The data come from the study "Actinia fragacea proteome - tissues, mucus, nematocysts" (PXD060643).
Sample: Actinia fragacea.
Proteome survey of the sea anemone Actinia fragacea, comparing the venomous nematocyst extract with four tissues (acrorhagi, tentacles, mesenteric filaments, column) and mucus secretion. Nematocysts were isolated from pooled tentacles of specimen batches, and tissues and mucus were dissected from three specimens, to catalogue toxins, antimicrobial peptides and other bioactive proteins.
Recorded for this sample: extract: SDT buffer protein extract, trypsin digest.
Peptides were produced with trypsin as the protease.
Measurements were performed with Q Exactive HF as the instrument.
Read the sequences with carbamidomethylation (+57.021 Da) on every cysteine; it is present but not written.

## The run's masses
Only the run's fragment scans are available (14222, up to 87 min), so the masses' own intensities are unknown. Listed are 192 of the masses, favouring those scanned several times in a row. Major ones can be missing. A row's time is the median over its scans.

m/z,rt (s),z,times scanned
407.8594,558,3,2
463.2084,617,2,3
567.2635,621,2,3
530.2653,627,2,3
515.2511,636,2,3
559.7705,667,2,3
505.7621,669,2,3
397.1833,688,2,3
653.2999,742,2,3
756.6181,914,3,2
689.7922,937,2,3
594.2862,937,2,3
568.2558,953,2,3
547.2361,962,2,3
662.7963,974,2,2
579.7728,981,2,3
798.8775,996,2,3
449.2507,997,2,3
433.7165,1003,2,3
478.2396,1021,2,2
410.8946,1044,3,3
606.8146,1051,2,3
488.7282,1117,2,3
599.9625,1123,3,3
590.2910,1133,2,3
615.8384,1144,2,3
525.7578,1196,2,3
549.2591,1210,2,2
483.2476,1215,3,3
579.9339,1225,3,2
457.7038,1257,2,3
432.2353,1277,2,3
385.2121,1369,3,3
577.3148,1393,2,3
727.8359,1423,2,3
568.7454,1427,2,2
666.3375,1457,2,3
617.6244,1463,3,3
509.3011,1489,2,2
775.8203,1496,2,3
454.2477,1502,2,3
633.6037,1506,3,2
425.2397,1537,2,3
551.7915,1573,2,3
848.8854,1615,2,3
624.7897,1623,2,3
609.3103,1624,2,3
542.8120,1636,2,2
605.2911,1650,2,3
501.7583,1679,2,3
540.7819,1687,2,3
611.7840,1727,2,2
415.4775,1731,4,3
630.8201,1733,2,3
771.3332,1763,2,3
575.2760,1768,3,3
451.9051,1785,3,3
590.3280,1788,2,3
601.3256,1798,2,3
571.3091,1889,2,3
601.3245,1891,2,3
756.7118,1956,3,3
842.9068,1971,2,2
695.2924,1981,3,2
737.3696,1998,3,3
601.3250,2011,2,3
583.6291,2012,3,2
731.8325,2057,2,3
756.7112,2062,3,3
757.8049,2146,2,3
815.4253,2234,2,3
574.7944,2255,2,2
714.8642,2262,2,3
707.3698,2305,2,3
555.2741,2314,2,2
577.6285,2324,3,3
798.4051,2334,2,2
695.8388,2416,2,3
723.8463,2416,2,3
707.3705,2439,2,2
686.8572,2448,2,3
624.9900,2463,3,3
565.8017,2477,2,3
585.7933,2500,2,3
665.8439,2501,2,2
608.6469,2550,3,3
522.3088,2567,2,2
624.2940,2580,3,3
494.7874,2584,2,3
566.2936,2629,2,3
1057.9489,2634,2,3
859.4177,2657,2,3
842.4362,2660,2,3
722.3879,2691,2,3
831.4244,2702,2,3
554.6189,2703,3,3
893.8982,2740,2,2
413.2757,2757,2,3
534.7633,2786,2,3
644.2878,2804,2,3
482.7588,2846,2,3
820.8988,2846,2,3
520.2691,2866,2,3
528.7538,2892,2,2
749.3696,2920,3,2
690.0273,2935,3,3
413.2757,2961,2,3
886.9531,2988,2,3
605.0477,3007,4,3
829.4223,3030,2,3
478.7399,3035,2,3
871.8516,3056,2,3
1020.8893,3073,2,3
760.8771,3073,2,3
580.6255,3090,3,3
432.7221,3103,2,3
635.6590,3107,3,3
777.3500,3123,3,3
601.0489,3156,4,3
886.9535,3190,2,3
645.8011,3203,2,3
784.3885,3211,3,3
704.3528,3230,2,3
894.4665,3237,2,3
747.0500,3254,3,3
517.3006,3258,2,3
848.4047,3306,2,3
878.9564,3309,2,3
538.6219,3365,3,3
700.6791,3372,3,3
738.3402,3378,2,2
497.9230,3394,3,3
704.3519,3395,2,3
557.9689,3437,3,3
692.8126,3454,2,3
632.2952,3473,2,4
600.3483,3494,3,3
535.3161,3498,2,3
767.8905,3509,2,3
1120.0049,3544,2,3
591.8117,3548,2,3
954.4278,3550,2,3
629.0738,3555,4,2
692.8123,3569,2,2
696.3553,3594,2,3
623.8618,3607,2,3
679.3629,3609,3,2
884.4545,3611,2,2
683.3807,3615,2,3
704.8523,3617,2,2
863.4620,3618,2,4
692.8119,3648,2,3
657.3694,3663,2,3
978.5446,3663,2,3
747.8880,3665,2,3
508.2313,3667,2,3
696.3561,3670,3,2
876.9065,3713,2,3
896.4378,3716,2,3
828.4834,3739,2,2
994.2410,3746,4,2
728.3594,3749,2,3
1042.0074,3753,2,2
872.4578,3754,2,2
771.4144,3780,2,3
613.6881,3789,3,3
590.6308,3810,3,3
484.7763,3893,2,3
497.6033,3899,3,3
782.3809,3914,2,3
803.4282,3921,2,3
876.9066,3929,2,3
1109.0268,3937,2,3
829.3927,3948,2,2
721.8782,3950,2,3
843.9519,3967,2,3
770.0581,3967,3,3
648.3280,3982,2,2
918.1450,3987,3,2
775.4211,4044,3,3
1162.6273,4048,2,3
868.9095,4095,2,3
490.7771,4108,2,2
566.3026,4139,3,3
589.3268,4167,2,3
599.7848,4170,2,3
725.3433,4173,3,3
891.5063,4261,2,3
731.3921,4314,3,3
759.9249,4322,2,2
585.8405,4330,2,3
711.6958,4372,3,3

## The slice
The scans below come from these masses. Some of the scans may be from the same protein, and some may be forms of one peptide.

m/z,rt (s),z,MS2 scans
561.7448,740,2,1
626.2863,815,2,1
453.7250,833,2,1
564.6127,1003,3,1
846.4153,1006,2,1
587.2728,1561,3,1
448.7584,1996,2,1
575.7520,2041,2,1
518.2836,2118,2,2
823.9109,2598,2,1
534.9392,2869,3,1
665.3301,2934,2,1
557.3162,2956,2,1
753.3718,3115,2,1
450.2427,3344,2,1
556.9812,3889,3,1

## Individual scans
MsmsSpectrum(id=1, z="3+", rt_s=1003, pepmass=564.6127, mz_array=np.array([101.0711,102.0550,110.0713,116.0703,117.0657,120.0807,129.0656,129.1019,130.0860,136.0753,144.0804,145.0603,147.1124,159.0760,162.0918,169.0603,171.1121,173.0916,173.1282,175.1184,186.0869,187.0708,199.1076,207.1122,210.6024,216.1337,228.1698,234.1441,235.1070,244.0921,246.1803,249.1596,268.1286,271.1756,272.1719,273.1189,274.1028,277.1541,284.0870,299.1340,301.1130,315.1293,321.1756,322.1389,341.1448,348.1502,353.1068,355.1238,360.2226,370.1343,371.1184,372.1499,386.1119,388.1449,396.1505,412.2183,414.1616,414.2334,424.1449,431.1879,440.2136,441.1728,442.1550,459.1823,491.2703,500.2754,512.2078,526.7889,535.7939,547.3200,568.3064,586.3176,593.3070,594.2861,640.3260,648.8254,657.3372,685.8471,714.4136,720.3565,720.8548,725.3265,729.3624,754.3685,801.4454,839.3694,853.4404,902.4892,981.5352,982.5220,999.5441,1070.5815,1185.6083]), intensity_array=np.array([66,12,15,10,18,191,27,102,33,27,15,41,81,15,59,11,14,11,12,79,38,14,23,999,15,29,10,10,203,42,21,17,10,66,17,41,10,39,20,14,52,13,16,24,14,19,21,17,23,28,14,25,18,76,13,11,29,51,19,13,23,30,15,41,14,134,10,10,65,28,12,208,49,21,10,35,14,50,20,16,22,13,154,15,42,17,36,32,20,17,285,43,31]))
Peak assignments:
101.0711 imm(Q)
102.0550 imm(E)
117.0657 internal-SG-CO
120.0807 imm(F)
129.1019 y1-H2O
130.0860 y1-NH3
145.0603 internal-SG
147.1124 y1
159.0760 internal-DA-CO
171.1121 internal-PT-CO
186.0869 internal-GQ
187.0708 internal-DA
199.1076 internal-PT
207.1122 a2
216.1337 internal-SK
228.1698 y2-H2O
235.1070 b2
244.0921 internal-QD
246.1803 y2
273.1189 internal-SGQ
301.1130 internal-GQD
315.1293 internal-QDA
322.1389 b3
341.1448 internal-PEN
360.2226 y3
372.1499 internal-GQDA
388.1449 internal-SGQD
414.2334 internal-PTSK
440.2136 internal-PENV
491.2703 y9-H2O++
500.2754 y9++
526.7889 y10-H2O++
535.7939 y10++
568.3064 y5-H2O
586.3176 y5
593.3070 y11++
640.3260 internal-PTSKPE
648.8254 y12-NH3++
657.3372 y12++
685.8471 y13++
714.4136 y6
720.3565 y14-H2O++
720.8548 y14-NH3++
729.3624 y14++
801.4454 y7
902.4892 y8
981.5352 y9-H2O
982.5220 y9-NH3
999.5441 y9
1070.5815 y10
1185.6083 y11
Proposed sequence: SFSGQDAPTSKPENVK
Assignment confidence: almost certain, 99%
Source protein: Fibronectin type III domain-containing protein-like (LOC116286544, A0A6P8GZP3, Actinia tenebrosa)

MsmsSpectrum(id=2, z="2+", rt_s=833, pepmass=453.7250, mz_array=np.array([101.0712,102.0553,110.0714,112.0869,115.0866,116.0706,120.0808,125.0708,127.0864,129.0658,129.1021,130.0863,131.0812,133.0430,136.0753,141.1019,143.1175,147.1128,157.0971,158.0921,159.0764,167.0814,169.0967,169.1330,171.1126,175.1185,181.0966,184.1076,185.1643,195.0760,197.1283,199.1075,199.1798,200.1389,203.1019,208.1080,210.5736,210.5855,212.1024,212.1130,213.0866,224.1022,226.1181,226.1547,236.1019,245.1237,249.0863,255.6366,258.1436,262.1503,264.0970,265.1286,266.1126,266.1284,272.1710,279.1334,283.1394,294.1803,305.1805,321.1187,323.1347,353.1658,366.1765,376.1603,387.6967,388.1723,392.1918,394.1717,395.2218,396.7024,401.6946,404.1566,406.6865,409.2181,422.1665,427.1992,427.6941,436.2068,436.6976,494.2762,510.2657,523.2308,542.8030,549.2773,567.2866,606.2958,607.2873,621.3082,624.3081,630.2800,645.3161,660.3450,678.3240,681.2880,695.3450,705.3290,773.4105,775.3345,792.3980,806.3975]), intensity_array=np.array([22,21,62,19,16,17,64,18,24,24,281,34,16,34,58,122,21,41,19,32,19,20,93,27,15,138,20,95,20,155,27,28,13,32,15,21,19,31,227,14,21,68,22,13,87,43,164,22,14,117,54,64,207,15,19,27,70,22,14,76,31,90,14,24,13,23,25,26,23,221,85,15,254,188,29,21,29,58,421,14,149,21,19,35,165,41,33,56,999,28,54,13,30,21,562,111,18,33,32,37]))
Peak assignments:
101.0712 internal-AG-CO
112.0869 imm(R-NH3)
120.0808 imm(F)
129.0658 internal-AG
131.0812 internal-GT-CO
141.1019 internal-PA-CO
158.0921 y1-NH3
159.0764 internal-GT
169.0967 internal-PA
175.1185 y1
184.1076 a2
195.0760 b2-NH3
212.1024 b2
226.1181 internal-PAG
245.1237 y2-NH3
255.6366 y4++
262.1503 y2
265.1286 b3-H2O
266.1126 b3-NH3
283.1394 b3
323.1347 b4-NH3
387.6967 y8-H2O++
392.1918 y3-NH3
396.7024 y8++
409.2181 y3
510.2657 y4
549.2773 y5-H2O
567.2866 y5
606.2958 y6-H2O
607.2873 y6-NH3
624.3081 y6
678.3240 y7-NH3
695.3450 y7
792.3980 y8
Proposed sequence: NPAGGTFSR
Assignment confidence: almost certain, 99%
Source protein: Fibronectin type III domain-containing protein-like (LOC116286544, A0A6P8GZP3, Actinia tenebrosa)

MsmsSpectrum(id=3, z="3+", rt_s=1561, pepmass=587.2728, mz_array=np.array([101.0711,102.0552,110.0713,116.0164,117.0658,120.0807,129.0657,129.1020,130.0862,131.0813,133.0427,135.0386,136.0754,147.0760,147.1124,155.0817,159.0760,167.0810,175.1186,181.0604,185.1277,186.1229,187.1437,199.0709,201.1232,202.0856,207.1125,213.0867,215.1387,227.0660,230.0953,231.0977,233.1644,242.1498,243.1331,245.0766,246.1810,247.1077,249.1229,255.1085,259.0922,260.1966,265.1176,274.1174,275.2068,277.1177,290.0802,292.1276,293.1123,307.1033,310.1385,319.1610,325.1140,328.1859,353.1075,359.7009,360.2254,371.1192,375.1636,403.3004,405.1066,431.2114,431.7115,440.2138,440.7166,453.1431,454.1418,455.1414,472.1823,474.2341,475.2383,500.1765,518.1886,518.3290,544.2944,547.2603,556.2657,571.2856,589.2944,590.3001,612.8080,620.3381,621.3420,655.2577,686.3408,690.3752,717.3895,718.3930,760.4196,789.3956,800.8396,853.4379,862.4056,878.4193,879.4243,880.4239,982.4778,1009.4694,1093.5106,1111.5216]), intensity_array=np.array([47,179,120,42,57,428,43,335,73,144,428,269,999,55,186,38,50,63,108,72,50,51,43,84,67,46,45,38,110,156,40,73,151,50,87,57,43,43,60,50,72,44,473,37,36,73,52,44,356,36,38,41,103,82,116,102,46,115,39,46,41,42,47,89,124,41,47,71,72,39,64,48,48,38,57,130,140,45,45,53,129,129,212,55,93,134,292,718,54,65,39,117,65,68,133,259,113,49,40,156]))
Peak assignments:
102.0552 a1
120.0807 imm(F)
129.1020 y1-H2O
130.0862 y1-NH3
136.0754 imm(Y)
147.1124 y1
227.0660 b2-H2O
245.0766 b2
274.1174 internal-GSF-H2O
275.2068 y2
292.1276 internal-GSF
371.1192 b4-H2O
403.3004 y3
518.1886 b5-H2O
518.3290 y4
547.2603 y9-H2O++
556.2657 y9++
612.8080 y10++
686.3408 y11++
690.3752 y6
853.4379 y7
982.4778 y8
1093.5106 y9-H2O
1111.5216 y9
Proposed sequence: EDGSFIEEYGDDKKK
Assignment confidence: almost certain, 99%
Source protein: Fibronectin type III domain-containing protein-like (LOC116286544, A0A6P8GZP3, Actinia tenebrosa)

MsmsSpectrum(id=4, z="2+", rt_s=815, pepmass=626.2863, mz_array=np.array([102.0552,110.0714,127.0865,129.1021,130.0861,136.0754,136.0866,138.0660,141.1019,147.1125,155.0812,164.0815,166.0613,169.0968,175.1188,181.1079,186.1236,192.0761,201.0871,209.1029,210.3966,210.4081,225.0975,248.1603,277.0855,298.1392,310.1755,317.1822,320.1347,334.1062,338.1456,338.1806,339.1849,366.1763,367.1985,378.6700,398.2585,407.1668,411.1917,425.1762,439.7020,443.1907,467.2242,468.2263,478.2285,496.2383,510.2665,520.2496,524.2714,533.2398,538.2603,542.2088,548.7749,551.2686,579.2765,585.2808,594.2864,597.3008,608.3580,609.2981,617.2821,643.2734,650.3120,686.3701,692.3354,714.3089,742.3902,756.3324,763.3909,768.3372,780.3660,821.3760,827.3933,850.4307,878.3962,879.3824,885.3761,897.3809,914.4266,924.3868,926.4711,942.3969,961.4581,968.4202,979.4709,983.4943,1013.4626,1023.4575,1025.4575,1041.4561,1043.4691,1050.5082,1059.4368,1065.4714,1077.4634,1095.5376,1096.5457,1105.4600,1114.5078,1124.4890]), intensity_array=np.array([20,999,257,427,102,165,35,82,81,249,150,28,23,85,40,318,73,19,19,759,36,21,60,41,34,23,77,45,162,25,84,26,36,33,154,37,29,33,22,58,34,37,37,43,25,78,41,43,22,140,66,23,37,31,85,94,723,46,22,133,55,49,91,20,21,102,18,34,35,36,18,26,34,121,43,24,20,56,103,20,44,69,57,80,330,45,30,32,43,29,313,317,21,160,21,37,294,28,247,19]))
Peak assignments:
102.0552 imm(E)
110.0714 imm(H)
129.1021 y1-H2O
130.0861 y1-NH3
136.0754 imm(Y)
147.1125 y1
181.1079 a2
201.0871 internal-AE
209.1029 b2
277.0855 internal-M[Oxidation]E
310.1755 y2
320.1347 b3-H2O
334.1062 internal-M[Oxidation]EG
338.1456 b3
367.1985 y3
378.6700 b7++
407.1668 b4-H2O
425.1762 b4
443.1907 b8++
478.2285 y4-H2O
496.2383 y4
510.2665 a5
520.2496 b5-H2O
538.2603 b5
579.2765 y5-CH4SO
594.2864 precursor-CH4SO++
609.2981 b6
617.2821 precursor-H2O++
643.2734 y5
650.3120 y6-CH4SO
692.3354 b7-CH4SO
714.3089 y6
756.3324 b7
821.3760 b8-CH4SO
827.3933 y7
850.4307 y8-CH4SO
878.3962 b9-CH4SO
885.3761 b8
914.4266 y8
924.3868 b9-H2O
942.3969 b9
979.4709 y9-CH4SO
1025.4575 y9-H2O
1041.4561 b10-CH4SO
1043.4691 y9
1050.5082 y10-CH4SO
1077.4634 a10
1105.4600 b10
1114.5078 y10
Proposed sequence: HAESIAM[Oxidation]EGYK
Assignment confidence: almost certain, 99%
Source protein: Cysteine and glycine-rich protein 1-like (LOC116306377, A0A6P8IYN5, Actinia tenebrosa)

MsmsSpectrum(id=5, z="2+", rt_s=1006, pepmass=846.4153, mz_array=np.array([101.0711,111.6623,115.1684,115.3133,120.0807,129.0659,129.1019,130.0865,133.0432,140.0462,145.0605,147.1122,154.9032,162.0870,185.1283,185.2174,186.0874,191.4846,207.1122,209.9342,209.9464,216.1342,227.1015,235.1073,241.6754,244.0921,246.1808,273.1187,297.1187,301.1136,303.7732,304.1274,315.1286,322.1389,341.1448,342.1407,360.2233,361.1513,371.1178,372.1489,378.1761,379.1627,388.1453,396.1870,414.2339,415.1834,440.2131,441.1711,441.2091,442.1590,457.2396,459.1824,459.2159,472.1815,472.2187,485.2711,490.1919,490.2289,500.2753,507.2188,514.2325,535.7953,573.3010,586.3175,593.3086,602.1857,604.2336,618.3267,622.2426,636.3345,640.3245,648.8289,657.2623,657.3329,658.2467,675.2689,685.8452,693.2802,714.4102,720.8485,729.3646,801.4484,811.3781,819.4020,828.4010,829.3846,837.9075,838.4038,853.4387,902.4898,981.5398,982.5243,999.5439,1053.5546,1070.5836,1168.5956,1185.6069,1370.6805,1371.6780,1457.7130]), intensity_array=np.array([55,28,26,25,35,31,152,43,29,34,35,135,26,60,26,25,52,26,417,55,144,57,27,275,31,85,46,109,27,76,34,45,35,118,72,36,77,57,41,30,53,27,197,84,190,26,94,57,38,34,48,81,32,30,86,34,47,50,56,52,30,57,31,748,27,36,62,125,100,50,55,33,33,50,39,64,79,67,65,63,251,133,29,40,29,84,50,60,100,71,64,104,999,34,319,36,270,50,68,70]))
Same neutral mass as scan 1, at another charge and at about the same time. The peaks in common include that scan's y9++, y10, y10++, y11, y11++, y12++, y13++ and y14++.
Peak assignments:
101.0711 imm(Q)
120.0807 imm(F)
129.1019 y1-H2O
130.0865 y1-NH3
145.0605 internal-SG
147.1122 y1
186.0874 internal-GQ
207.1122 a2
216.1342 internal-SK
227.1015 internal-PE
235.1073 b2
244.0921 internal-QD
246.1808 y2
273.1187 internal-SGQ
301.1136 internal-GQD
304.1274 b3-H2O
315.1286 internal-QDA
322.1389 b3
341.1448 internal-PEN
360.2233 y3
361.1513 b4-H2O
372.1489 internal-GQDA
379.1627 b4
388.1453 internal-SGQD
414.2339 internal-PTSK
440.2131 internal-PENV
490.1919 b5-NH3
500.2753 y9++
507.2188 b5
535.7953 y10++
586.3175 y5
593.3086 y11++
604.2336 b6-H2O
622.2426 b6
640.3245 internal-PTSKPE
648.8289 y12-NH3++
657.3329 y12++
675.2689 b7-H2O
685.8452 y13++
693.2802 b7
714.4102 y6
720.8485 y14-NH3++
729.3646 y14++
801.4484 y7
837.9075 precursor-NH3++
838.4038 precursor-NH3++ iso1
902.4898 y8
981.5398 y9-H2O
982.5243 y9-NH3
999.5439 y9
1053.5546 y10-NH3
1070.5836 y10
1168.5956 y11-NH3
1185.6069 y11
1370.6805 y13
1371.6780 y13 iso1
1457.7130 y14
Proposed sequence: SFSGQDAPTSKPENVK
Assignment confidence: almost certain, 99%
Source protein: Fibronectin type III domain-containing protein-like (LOC116286544, A0A6P8GZP3, Actinia tenebrosa)

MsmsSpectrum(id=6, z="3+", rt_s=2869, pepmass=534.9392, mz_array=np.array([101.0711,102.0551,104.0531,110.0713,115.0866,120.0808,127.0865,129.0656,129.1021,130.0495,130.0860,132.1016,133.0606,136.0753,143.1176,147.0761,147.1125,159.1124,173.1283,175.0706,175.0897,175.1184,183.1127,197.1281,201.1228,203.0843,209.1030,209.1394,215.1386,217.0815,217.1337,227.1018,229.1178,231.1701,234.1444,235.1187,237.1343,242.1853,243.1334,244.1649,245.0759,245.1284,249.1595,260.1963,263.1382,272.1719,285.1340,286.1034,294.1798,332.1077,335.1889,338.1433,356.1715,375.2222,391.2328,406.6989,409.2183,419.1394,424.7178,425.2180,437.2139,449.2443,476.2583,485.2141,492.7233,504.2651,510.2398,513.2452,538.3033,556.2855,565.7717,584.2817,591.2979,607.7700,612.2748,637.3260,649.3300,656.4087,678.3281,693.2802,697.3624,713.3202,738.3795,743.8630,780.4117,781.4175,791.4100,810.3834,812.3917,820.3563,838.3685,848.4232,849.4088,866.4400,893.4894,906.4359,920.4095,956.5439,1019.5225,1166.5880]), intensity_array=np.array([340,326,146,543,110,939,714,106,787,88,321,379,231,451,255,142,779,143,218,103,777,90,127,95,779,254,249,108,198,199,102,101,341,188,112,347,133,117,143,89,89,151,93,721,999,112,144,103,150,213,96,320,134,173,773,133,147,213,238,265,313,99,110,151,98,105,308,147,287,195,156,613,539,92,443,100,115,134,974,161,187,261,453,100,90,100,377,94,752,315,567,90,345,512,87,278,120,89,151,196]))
Peak assignments:
102.0551 imm(E)
110.0713 imm(H)
120.0808 imm(F)
129.1021 y1-H2O
130.0860 y1-NH3
147.1125 y1
201.1228 a2
229.1178 b2
242.1853 y2-H2O
260.1963 y2
332.1077 internal-SED
338.1433 internal-EAH
356.1715 internal-AHF
375.2222 y3
406.6989 b7++
409.2183 a4
419.1394 internal-SSED
437.2139 b4
485.2141 internal-EAHF
504.2651 y4
513.2452 internal-HFID
556.2855 a5
584.2817 b5
591.2979 y5
678.3281 y6
697.3624 b6
791.4100 y7
812.3917 b7
906.4359 y8
1019.5225 y9
1166.5880 y10
Proposed sequence: VEAHFIDLSSEDLK
Assignment confidence: almost certain, 99%
Source protein: Protein FAM114A2-like (LOC116308794, A0A6P8J5Y7, Actinia tenebrosa)
Probably co-isolated: AMQAEFPFK (2+), giving b2 203.0843, y2 294.1798, y3 391.2328, y4 538.3033, y6 738.3795, y7 866.4400

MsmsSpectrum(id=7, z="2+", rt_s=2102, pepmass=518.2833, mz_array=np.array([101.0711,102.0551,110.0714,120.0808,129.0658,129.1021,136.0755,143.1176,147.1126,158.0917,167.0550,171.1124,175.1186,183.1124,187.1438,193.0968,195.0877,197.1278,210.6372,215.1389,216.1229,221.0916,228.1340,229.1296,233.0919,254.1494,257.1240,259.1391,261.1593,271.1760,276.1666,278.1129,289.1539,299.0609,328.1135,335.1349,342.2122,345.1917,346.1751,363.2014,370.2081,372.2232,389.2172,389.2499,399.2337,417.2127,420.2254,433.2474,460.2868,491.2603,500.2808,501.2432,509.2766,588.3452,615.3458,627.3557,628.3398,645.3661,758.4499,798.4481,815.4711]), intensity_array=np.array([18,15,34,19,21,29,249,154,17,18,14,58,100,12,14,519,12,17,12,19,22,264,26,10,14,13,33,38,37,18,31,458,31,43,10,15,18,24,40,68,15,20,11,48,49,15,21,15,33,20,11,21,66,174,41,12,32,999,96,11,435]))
Peak assignments:
101.0711 internal-GA-CO
129.0658 internal-GA
136.0755 imm(Y)
143.1176 internal-GL-CO
158.0917 y1-NH3
171.1124 internal-GL
175.1186 y1
187.1438 internal-LT-CO
193.0968 a2
197.1278 internal-LT-H2O
215.1389 internal-LT
221.0916 b2
228.1340 internal-GLG
257.1240 internal-GAGA
259.1391 y2-NH3
276.1666 y2
278.1129 b3
372.2232 y3-NH3
389.2499 y3
399.2337 y9-H2O++
460.2868 y4
500.2808 y5-NH3
501.2432 b6-H2O
509.2766 precursor-H2O++
588.3452 y6
627.3557 y7-H2O
628.3398 y7-NH3
645.3661 y7
758.4499 y8
798.4481 y9-NH3
815.4711 y9
Proposed sequence: GYGLGAGALTR
Assignment confidence: almost certain, 99%
Source protein: Cysteine and glycine-rich protein 1-like (LOC116306377, A0A6P8IYN5, Actinia tenebrosa)

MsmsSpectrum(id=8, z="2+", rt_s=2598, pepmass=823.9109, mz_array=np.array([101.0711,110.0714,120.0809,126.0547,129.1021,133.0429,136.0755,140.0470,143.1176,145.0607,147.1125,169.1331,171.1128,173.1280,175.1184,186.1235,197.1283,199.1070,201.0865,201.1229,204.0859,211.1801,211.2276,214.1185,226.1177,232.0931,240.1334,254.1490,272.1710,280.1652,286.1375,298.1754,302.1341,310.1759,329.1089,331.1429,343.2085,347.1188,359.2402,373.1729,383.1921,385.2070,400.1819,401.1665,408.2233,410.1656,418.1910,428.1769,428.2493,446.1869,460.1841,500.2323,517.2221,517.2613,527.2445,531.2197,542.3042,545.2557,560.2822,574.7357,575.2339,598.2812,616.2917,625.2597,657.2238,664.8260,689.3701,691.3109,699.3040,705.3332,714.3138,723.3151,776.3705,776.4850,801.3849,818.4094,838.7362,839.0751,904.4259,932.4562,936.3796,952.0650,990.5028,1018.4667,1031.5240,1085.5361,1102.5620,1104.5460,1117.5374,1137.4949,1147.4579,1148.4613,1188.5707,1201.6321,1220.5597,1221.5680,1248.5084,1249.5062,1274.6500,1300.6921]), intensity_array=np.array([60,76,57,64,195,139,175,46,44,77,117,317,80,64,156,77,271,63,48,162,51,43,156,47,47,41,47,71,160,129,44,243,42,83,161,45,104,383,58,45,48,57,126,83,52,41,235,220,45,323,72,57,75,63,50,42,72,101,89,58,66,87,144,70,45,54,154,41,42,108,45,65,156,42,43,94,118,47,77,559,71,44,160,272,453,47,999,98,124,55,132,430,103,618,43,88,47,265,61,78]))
Peak assignments:
101.0711 imm(Q)
120.0809 imm(F)
145.0607 b2
175.1184 y1
186.1235 internal-VN-CO
214.1185 internal-VN
232.0931 b3
240.1334 internal-AAP
272.1710 y2
302.1341 internal-SDV
329.1089 b4-H2O
343.2085 y3
347.1188 b4
385.2070 internal-DVVA
418.1910 a5
428.1769 b5-H2O
446.1869 b5
517.2613 a6
527.2445 b6-H2O
542.3042 y5
545.2557 b6
598.2812 b7-H2O
616.2917 b7
689.3701 y6
801.3849 y7-NH3
818.4094 y7
932.4562 y8
1031.5240 y9
1085.5361 y10-NH3
1102.5620 y10
1201.6321 y11
1300.6921 y12
Proposed sequence: SGSDVVAVNEFQAAPR
Assignment confidence: almost certain, 99%
Source protein: CDK5 regulatory subunit-associated protein 3-like (LOC116293494, A0A6P8HP18, Actinia tenebrosa)
Probably co-isolated: IGCEAVNQAACDLAR (2+), giving b2 171.1128, b3 331.1429, y3 359.2402, b4 460.1841, b5 531.2197, y6 705.3332, y7 776.3705, y8 904.4259, y9 1018.4667, y10 1117.5374, y11 1188.5707

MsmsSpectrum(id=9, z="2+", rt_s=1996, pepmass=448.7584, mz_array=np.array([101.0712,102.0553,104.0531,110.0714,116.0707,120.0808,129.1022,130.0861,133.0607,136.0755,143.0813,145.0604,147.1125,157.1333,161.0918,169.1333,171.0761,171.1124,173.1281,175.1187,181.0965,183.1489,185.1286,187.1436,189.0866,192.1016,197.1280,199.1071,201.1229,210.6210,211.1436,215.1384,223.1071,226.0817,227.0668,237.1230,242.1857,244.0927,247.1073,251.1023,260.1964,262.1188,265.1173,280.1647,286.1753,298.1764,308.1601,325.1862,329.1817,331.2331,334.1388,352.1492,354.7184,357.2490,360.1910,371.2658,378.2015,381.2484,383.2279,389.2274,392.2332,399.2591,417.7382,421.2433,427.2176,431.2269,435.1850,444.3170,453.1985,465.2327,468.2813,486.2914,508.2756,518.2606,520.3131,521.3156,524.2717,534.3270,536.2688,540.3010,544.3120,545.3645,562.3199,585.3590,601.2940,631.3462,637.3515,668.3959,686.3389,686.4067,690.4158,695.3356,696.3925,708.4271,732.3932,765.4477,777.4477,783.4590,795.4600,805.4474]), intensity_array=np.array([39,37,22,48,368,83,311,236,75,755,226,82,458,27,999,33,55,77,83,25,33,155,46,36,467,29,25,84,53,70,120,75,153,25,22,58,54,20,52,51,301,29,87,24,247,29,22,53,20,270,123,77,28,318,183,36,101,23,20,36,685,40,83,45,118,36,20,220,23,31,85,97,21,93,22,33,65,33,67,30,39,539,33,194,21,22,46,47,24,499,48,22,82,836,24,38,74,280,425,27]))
Peak assignments:
129.1022 y1-H2O
130.0861 y1-NH3
136.0755 imm(Y)
147.1125 y1
157.1333 internal-LA-CO
161.0918 a2
171.0761 b2-H2O
185.1286 internal-LA
187.1436 internal-TL-CO
189.0866 b2
197.1280 internal-TL-H2O
215.1384 internal-TL
223.1071 internal-SY-CO
237.1230 internal-YT-CO
242.1857 y2-H2O
247.1073 internal-YT-H2O
251.1023 internal-SY
260.1964 y2
265.1173 internal-YT
286.1753 internal-TLA
331.2331 y3
334.1388 b3-H2O
352.1492 b3
354.7184 y6++
360.1910 internal-YTL-H2O
378.2015 internal-YTL
389.2274 y7-H2O++
399.2591 internal-TLAL
435.1850 b4-H2O
444.3170 y4
453.1985 b4
465.2327 internal-SYTL
545.3645 y5
690.4158 y6-H2O
708.4271 y6
732.3932 b7-H2O
777.4477 y7-H2O
795.4600 y7
Proposed sequence: TSYTLALK
Assignment confidence: almost certain, 99%
Source protein: Fibronectin type III domain-containing protein-like (LOC116286544, A0A6P8GZP3, Actinia tenebrosa)

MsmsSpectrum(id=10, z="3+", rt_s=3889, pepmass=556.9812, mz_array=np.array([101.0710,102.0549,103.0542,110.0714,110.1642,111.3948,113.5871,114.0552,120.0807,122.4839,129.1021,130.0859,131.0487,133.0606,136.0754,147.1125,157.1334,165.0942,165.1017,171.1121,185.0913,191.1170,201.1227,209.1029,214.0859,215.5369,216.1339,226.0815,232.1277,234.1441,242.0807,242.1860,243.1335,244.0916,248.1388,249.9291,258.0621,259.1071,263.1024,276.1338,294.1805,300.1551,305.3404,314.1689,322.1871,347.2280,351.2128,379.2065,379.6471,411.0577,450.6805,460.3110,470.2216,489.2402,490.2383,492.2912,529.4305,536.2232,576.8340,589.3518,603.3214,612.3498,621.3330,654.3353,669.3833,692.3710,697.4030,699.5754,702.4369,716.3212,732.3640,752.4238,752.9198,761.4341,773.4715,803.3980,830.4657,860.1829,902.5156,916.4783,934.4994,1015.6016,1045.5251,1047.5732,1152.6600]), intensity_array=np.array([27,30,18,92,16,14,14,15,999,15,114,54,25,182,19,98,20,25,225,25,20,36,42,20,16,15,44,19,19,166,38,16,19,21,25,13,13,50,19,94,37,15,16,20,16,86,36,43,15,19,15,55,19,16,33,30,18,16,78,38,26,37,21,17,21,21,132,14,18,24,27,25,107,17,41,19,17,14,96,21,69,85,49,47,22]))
Peak assignments:
101.0710 imm(Q)
102.0549 imm(E)
110.0714 imm(H)
120.0807 imm(F)
129.1021 y1-H2O
130.0859 y1-NH3
147.1125 y1
171.1121 internal-GL
201.1227 internal-LS
209.1029 internal-AH
216.1339 y2-H2O
234.1441 y2
243.1335 internal-LE
248.1388 a2
259.1071 b2-NH3
276.1338 b2
314.1689 internal-LEA
322.1871 internal-LAH
347.2280 y3
379.2065 internal-GLAH
460.3110 y4
576.8340 y10++
589.3518 y5
612.3498 y11++
654.3353 b6
697.4030 y13++
702.4369 y6
752.4238 y14-H2O++
761.4341 y14++
773.4715 y7
902.5156 y8
1015.6016 y9
1152.6600 y10
Proposed sequence: FQGLAHLEALEILSK
Assignment confidence: almost certain, 99%
Source protein: Protein FAM114A2-like (LOC116308794, A0A6P8J5Y7, Actinia tenebrosa)

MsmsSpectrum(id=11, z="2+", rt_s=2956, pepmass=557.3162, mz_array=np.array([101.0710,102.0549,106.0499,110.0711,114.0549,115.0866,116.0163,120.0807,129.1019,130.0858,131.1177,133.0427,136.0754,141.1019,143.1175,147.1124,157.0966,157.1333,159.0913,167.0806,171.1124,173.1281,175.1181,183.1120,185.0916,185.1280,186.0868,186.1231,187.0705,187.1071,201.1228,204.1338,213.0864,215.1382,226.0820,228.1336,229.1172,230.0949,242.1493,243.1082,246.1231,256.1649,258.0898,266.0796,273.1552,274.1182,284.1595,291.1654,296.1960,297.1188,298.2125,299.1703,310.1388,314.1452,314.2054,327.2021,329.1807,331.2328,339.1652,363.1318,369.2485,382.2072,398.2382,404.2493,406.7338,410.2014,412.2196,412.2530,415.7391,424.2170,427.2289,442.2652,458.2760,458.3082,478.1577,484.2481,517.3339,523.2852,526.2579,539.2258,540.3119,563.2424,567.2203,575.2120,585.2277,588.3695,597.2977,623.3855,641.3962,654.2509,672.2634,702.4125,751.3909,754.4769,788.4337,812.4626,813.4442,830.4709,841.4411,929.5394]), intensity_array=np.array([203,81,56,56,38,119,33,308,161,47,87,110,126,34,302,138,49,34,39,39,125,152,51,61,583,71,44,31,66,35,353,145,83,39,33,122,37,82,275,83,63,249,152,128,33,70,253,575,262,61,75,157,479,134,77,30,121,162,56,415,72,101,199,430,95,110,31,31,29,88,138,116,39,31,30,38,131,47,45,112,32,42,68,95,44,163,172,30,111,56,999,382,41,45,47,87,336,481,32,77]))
Peak assignments:
101.0710 imm(Q)
114.0549 b1
129.1019 y1-H2O
130.0858 y1-NH3
147.1124 y1
157.0966 a2
167.0806 b2-H2O
185.0916 b2
186.1231 y2-H2O
187.1071 y2-NH3
204.1338 y2
256.1649 a3
273.1552 y3-H2O
284.1595 b3
291.1654 y3
296.1960 internal-IIS-H2O
298.2125 internal-AII
299.1703 internal-AVQ
314.1452 internal-QNA
314.2054 internal-IIS
404.2493 y4
406.7338 y8-H2O++
412.2196 b4
412.2530 internal-NAII
415.7391 y8++
427.2289 internal-QNAI
517.3339 y5
526.2579 b5
588.3695 y6
597.2977 b6
702.4125 y7
812.4626 y8-H2O
813.4442 y8-NH3
830.4709 y8
929.5394 y9
Proposed sequence: [Acetyl]-AAVQNAIISGK
Assignment confidence: almost certain, 99%
Source protein: Receptor expression-enhancing protein (LOC116307496, A0A6P8J6W4, Actinia tenebrosa)

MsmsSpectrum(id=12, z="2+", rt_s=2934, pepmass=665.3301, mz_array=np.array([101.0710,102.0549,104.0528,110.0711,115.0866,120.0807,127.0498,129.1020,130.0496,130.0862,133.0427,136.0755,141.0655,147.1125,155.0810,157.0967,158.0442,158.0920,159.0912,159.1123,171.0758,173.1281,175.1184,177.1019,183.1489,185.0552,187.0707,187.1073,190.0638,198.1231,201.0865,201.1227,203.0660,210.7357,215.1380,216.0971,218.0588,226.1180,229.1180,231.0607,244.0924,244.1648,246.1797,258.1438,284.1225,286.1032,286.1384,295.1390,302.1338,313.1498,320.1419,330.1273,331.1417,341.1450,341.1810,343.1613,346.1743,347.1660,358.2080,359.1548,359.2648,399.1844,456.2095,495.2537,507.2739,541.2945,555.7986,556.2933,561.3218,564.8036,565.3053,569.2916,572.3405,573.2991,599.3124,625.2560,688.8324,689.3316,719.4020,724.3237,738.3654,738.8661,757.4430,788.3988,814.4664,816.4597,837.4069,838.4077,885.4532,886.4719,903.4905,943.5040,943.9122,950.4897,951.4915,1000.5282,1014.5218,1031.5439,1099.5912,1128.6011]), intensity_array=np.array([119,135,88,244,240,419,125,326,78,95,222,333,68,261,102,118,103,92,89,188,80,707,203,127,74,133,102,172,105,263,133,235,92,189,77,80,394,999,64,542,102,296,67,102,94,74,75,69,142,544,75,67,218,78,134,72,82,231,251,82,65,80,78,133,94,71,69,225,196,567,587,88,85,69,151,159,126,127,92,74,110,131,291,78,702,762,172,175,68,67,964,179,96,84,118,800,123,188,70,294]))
Peak assignments:
102.0549 imm(E)
129.1020 y1-H2O
130.0862 y1-NH3
147.1125 y1
203.0660 a2
231.0607 b2
246.1797 y2
302.1338 a3
330.1273 b3
359.2648 y3
541.2945 y11-H2O++
561.3218 y5
757.4430 y7
814.4664 y8
943.5040 y9
1000.5282 y10
1099.5912 y11
Proposed sequence: N[Deamidated]DVGEGPVSDIVK
Assignment confidence: highly likely, 95%
Source protein: Fibronectin type III domain-containing protein-like (LOC116286544, A0A6P8GZP3, Actinia tenebrosa)

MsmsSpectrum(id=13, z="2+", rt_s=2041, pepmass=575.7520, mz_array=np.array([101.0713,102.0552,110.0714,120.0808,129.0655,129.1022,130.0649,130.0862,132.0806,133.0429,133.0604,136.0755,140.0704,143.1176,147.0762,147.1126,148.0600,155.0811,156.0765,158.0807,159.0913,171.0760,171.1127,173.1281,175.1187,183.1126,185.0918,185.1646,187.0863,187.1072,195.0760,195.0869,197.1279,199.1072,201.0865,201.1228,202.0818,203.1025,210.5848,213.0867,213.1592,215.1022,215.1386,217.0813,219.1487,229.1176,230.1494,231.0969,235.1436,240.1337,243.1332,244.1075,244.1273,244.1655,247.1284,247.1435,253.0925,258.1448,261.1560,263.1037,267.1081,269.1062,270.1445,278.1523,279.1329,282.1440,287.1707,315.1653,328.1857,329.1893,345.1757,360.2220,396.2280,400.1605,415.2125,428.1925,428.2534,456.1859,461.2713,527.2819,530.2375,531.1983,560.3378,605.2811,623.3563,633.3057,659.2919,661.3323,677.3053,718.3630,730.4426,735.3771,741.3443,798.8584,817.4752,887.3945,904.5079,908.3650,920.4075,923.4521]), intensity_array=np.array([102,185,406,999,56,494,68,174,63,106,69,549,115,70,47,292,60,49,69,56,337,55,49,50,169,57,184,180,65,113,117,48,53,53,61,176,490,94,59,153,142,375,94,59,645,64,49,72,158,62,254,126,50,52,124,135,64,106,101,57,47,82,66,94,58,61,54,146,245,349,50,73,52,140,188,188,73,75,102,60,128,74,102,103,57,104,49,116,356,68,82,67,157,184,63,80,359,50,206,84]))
Peak assignments:
102.0552 a1
110.0714 imm(H)
120.0808 imm(F)
129.1022 y1-H2O
130.0862 y1-NH3
147.1126 y1
159.0913 imm(W)
203.1025 a2
213.0867 b2-H2O
231.0969 b2
278.1523 y2
400.1605 internal-FDH
415.2125 y3
456.1859 b4-H2O
530.2375 y4
531.1983 internal-FDHM
659.2919 y5-H2O
677.3053 y5
920.4075 y7
Proposed sequence: ETGWFDHMK
Assignment confidence: almost certain, 99%
Source protein: Fibronectin type III domain-containing protein-like (LOC116286544, A0A6P8GZP3, Actinia tenebrosa)

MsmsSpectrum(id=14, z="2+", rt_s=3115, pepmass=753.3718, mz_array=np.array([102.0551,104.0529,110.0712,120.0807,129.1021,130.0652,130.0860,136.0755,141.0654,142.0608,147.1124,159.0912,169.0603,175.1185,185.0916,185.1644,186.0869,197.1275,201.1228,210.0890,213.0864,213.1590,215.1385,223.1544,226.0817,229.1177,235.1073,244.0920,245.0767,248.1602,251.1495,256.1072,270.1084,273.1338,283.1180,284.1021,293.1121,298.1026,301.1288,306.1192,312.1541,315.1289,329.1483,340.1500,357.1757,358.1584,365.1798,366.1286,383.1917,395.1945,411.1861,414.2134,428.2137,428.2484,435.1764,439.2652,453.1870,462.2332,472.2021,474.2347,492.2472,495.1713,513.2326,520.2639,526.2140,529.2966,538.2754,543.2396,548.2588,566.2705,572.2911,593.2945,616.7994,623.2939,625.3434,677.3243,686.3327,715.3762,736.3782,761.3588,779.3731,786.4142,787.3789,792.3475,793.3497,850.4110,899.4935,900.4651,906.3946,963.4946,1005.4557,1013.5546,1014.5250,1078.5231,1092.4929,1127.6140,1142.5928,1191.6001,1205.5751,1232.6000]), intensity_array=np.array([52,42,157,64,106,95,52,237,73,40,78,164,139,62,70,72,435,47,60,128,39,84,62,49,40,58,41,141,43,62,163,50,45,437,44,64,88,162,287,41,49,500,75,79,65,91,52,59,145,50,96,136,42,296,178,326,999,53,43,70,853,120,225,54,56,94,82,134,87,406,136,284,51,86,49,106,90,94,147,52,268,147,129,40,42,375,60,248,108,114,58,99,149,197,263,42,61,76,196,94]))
Peak assignments:
102.0551 imm(E)
104.0529 imm(M)
129.1021 y1-H2O
130.0860 y1-NH3
147.1124 y1
159.0912 imm(W)
169.0603 b2-NH3
186.0869 b2
248.1602 y2
298.1026 b3-NH3
315.1289 b3
340.1500 internal-ELD-H2O
357.1757 internal-NEL
358.1584 internal-ELD
395.1945 y3
411.1861 b4-NH3
428.2137 b4
428.2484 y4-CH4SO
472.2021 internal-NELD
474.2347 y4-H2O
492.2472 y4
526.2140 b5-NH3
529.2966 y5-CH4SO
543.2396 b5
593.2945 y5
715.3762 y6-CH4SO
761.3588 y6-H2O
779.3731 y6
786.4142 y7-CH4SO
850.4110 y7
899.4935 y8-CH4SO
963.4946 y8
1014.5250 y9-CH4SO
1078.5231 y9
1127.6140 y10-CH4SO
1191.6001 y10
Proposed sequence: ANELDIAWTPM[Oxidation]TK
Assignment confidence: almost certain, 99%
Source protein: Fibronectin type III domain-containing protein-like (LOC116286544, A0A6P8GZP3, Actinia tenebrosa)

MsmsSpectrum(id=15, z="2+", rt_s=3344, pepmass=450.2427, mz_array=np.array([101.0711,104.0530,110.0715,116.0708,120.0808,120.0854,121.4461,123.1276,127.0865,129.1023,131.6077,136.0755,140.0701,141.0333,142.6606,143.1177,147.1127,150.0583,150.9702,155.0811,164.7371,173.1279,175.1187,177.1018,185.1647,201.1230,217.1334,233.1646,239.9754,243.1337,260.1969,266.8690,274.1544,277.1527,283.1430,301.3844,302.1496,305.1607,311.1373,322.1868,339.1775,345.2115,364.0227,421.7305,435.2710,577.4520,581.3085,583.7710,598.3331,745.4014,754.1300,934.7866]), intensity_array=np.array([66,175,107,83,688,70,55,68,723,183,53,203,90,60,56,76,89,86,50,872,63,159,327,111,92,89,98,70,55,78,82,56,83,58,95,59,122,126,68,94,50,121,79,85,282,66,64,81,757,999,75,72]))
Peak assignments:
120.0808 imm(F)
127.0865 a2
136.0755 imm(Y)
155.0811 b2
175.1187 y1
274.1544 a3
277.1527 internal-YL
283.1430 internal-FY-CO
302.1496 b3
305.1607 y2-NH3
311.1373 internal-FY
322.1868 y2
421.7305 y6++
435.2710 y3
581.3085 y4-NH3
598.3331 y4
745.4014 y5
Proposed sequence: GPFYLFR
Assignment confidence: almost certain, 99%
Source protein: Fibronectin type III domain-containing protein-like (LOC116286544, A0A6P8GZP3, Actinia tenebrosa)

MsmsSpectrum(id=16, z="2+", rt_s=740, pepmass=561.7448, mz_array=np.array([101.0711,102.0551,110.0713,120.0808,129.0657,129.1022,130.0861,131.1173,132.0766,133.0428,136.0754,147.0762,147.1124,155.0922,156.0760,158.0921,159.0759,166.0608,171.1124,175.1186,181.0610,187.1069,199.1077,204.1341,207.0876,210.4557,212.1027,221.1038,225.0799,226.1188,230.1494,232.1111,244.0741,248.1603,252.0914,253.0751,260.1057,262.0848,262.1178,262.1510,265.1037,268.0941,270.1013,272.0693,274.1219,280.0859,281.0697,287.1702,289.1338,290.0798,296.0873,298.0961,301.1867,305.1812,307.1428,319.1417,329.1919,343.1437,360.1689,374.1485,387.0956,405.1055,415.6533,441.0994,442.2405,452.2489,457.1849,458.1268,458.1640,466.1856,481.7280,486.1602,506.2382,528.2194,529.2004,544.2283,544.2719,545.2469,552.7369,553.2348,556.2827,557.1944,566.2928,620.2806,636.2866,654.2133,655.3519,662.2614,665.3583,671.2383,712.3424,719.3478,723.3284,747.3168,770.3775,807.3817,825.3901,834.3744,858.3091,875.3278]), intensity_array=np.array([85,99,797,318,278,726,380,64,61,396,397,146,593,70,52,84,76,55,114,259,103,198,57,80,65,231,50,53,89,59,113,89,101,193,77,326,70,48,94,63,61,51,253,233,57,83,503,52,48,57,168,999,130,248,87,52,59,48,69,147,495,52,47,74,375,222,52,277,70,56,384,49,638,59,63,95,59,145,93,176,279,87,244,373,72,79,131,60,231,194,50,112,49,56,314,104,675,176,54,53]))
Peak assignments:
110.0713 imm(H)
120.0808 imm(F)
129.1022 y1-H2O
130.0861 y1-NH3
133.0428 a1
147.1124 y1
159.0759 internal-GT
230.1494 y2-H2O
232.1111 internal-CV-CO
248.1603 y2
260.1057 internal-CV
262.1178 internal-NF
270.1013 a2
280.0859 b2-H2O
287.1702 y3-H2O
298.0961 b2
305.1812 y3
319.1417 internal-NFG
374.1485 internal-CVN
452.2489 y4
458.1268 b3
481.7280 y8++
529.2004 a4
552.7369 precursor-H2O++
553.2348 precursor-NH3++
557.1944 b4
566.2928 y5
654.2133 b5-NH3
665.3583 y6
671.2383 b5
807.3817 y7-H2O
825.3901 y7
875.3278 b7
Proposed sequence: CHCVNFGTK
Assignment confidence: almost certain, 99%
Source protein: Cysteine and glycine-rich protein 1-like (LOC116306377, A0A6P8IYN5, Actinia tenebrosa)

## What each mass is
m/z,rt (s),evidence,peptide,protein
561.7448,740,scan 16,CHCVNFGTK,Cysteine and glycine-rich protein 1-like (A0A6P8IYN5)
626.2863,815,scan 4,HAESIAM[Oxidation]EGYK,Cysteine and glycine-rich protein 1-like (A0A6P8IYN5)
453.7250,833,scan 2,NPAGGTFSR,Fibronectin type III domain-containing protein-like (A0A6P8GZP3)
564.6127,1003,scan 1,SFSGQDAPTSKPENVK,Fibronectin type III domain-containing protein-like (A0A6P8GZP3)
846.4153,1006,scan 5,SFSGQDAPTSKPENVK,Fibronectin type III domain-containing protein-like (A0A6P8GZP3)
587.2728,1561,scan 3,EDGSFIEEYGDDKKK,Fibronectin type III domain-containing protein-like (A0A6P8GZP3)
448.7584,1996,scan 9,TSYTLALK,Fibronectin type III domain-containing protein-like (A0A6P8GZP3)
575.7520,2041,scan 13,ETGWFDHMK,Fibronectin type III domain-containing protein-like (A0A6P8GZP3)
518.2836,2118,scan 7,GYGLGAGALTR,Cysteine and glycine-rich protein 1-like (A0A6P8IYN5)
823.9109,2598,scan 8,SGSDVVAVNEFQAAPR,CDK5 regulatory subunit-associated protein 3-like (A0A6P8HP18)
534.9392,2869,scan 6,VEAHFIDLSSEDLK,Protein FAM114A2-like (A0A6P8J5Y7)
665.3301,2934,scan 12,N[Deamidated]DVGEGPVSDIVK,Fibronectin type III domain-containing protein-like (A0A6P8GZP3)
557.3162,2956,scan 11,[Acetyl]-AAVQNAIISGK,Receptor expression-enhancing protein (A0A6P8J6W4)
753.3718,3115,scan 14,ANELDIAWTPM[Oxidation]TK,Fibronectin type III domain-containing protein-like (A0A6P8GZP3)
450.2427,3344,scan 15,GPFYLFR,Fibronectin type III domain-containing protein-like (A0A6P8GZP3)
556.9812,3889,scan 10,FQGLAHLEALEILSK,Protein FAM114A2-like (A0A6P8J5Y7)

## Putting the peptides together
- Scans 1, 2, 3, 5, 9, 12, 13, 14 and 15: 8 peptides of Fibronectin type III domain-containing protein-like (LOC116286544, A0A6P8GZP3, Actinia tenebrosa). These scans cover residues 105-113, 449-455, 746-758, 816-844, 918-925, 1098-1106 and 1255-1269 of its 1283 residues.
- Scans 4, 7 and 16: 3 peptides of Cysteine and glycine-rich protein 1-like (LOC116306377, A0A6P8IYN5, Actinia tenebrosa). These scans cover residues 25-35, 67-75 and 78-88 of its 223 residues.
- Scans 6 and 10: 2 peptides of Protein FAM114A2-like (LOC116308794, A0A6P8J5Y7, Actinia tenebrosa). These scans cover residues 441-455 and 461-474 of its 676 residues.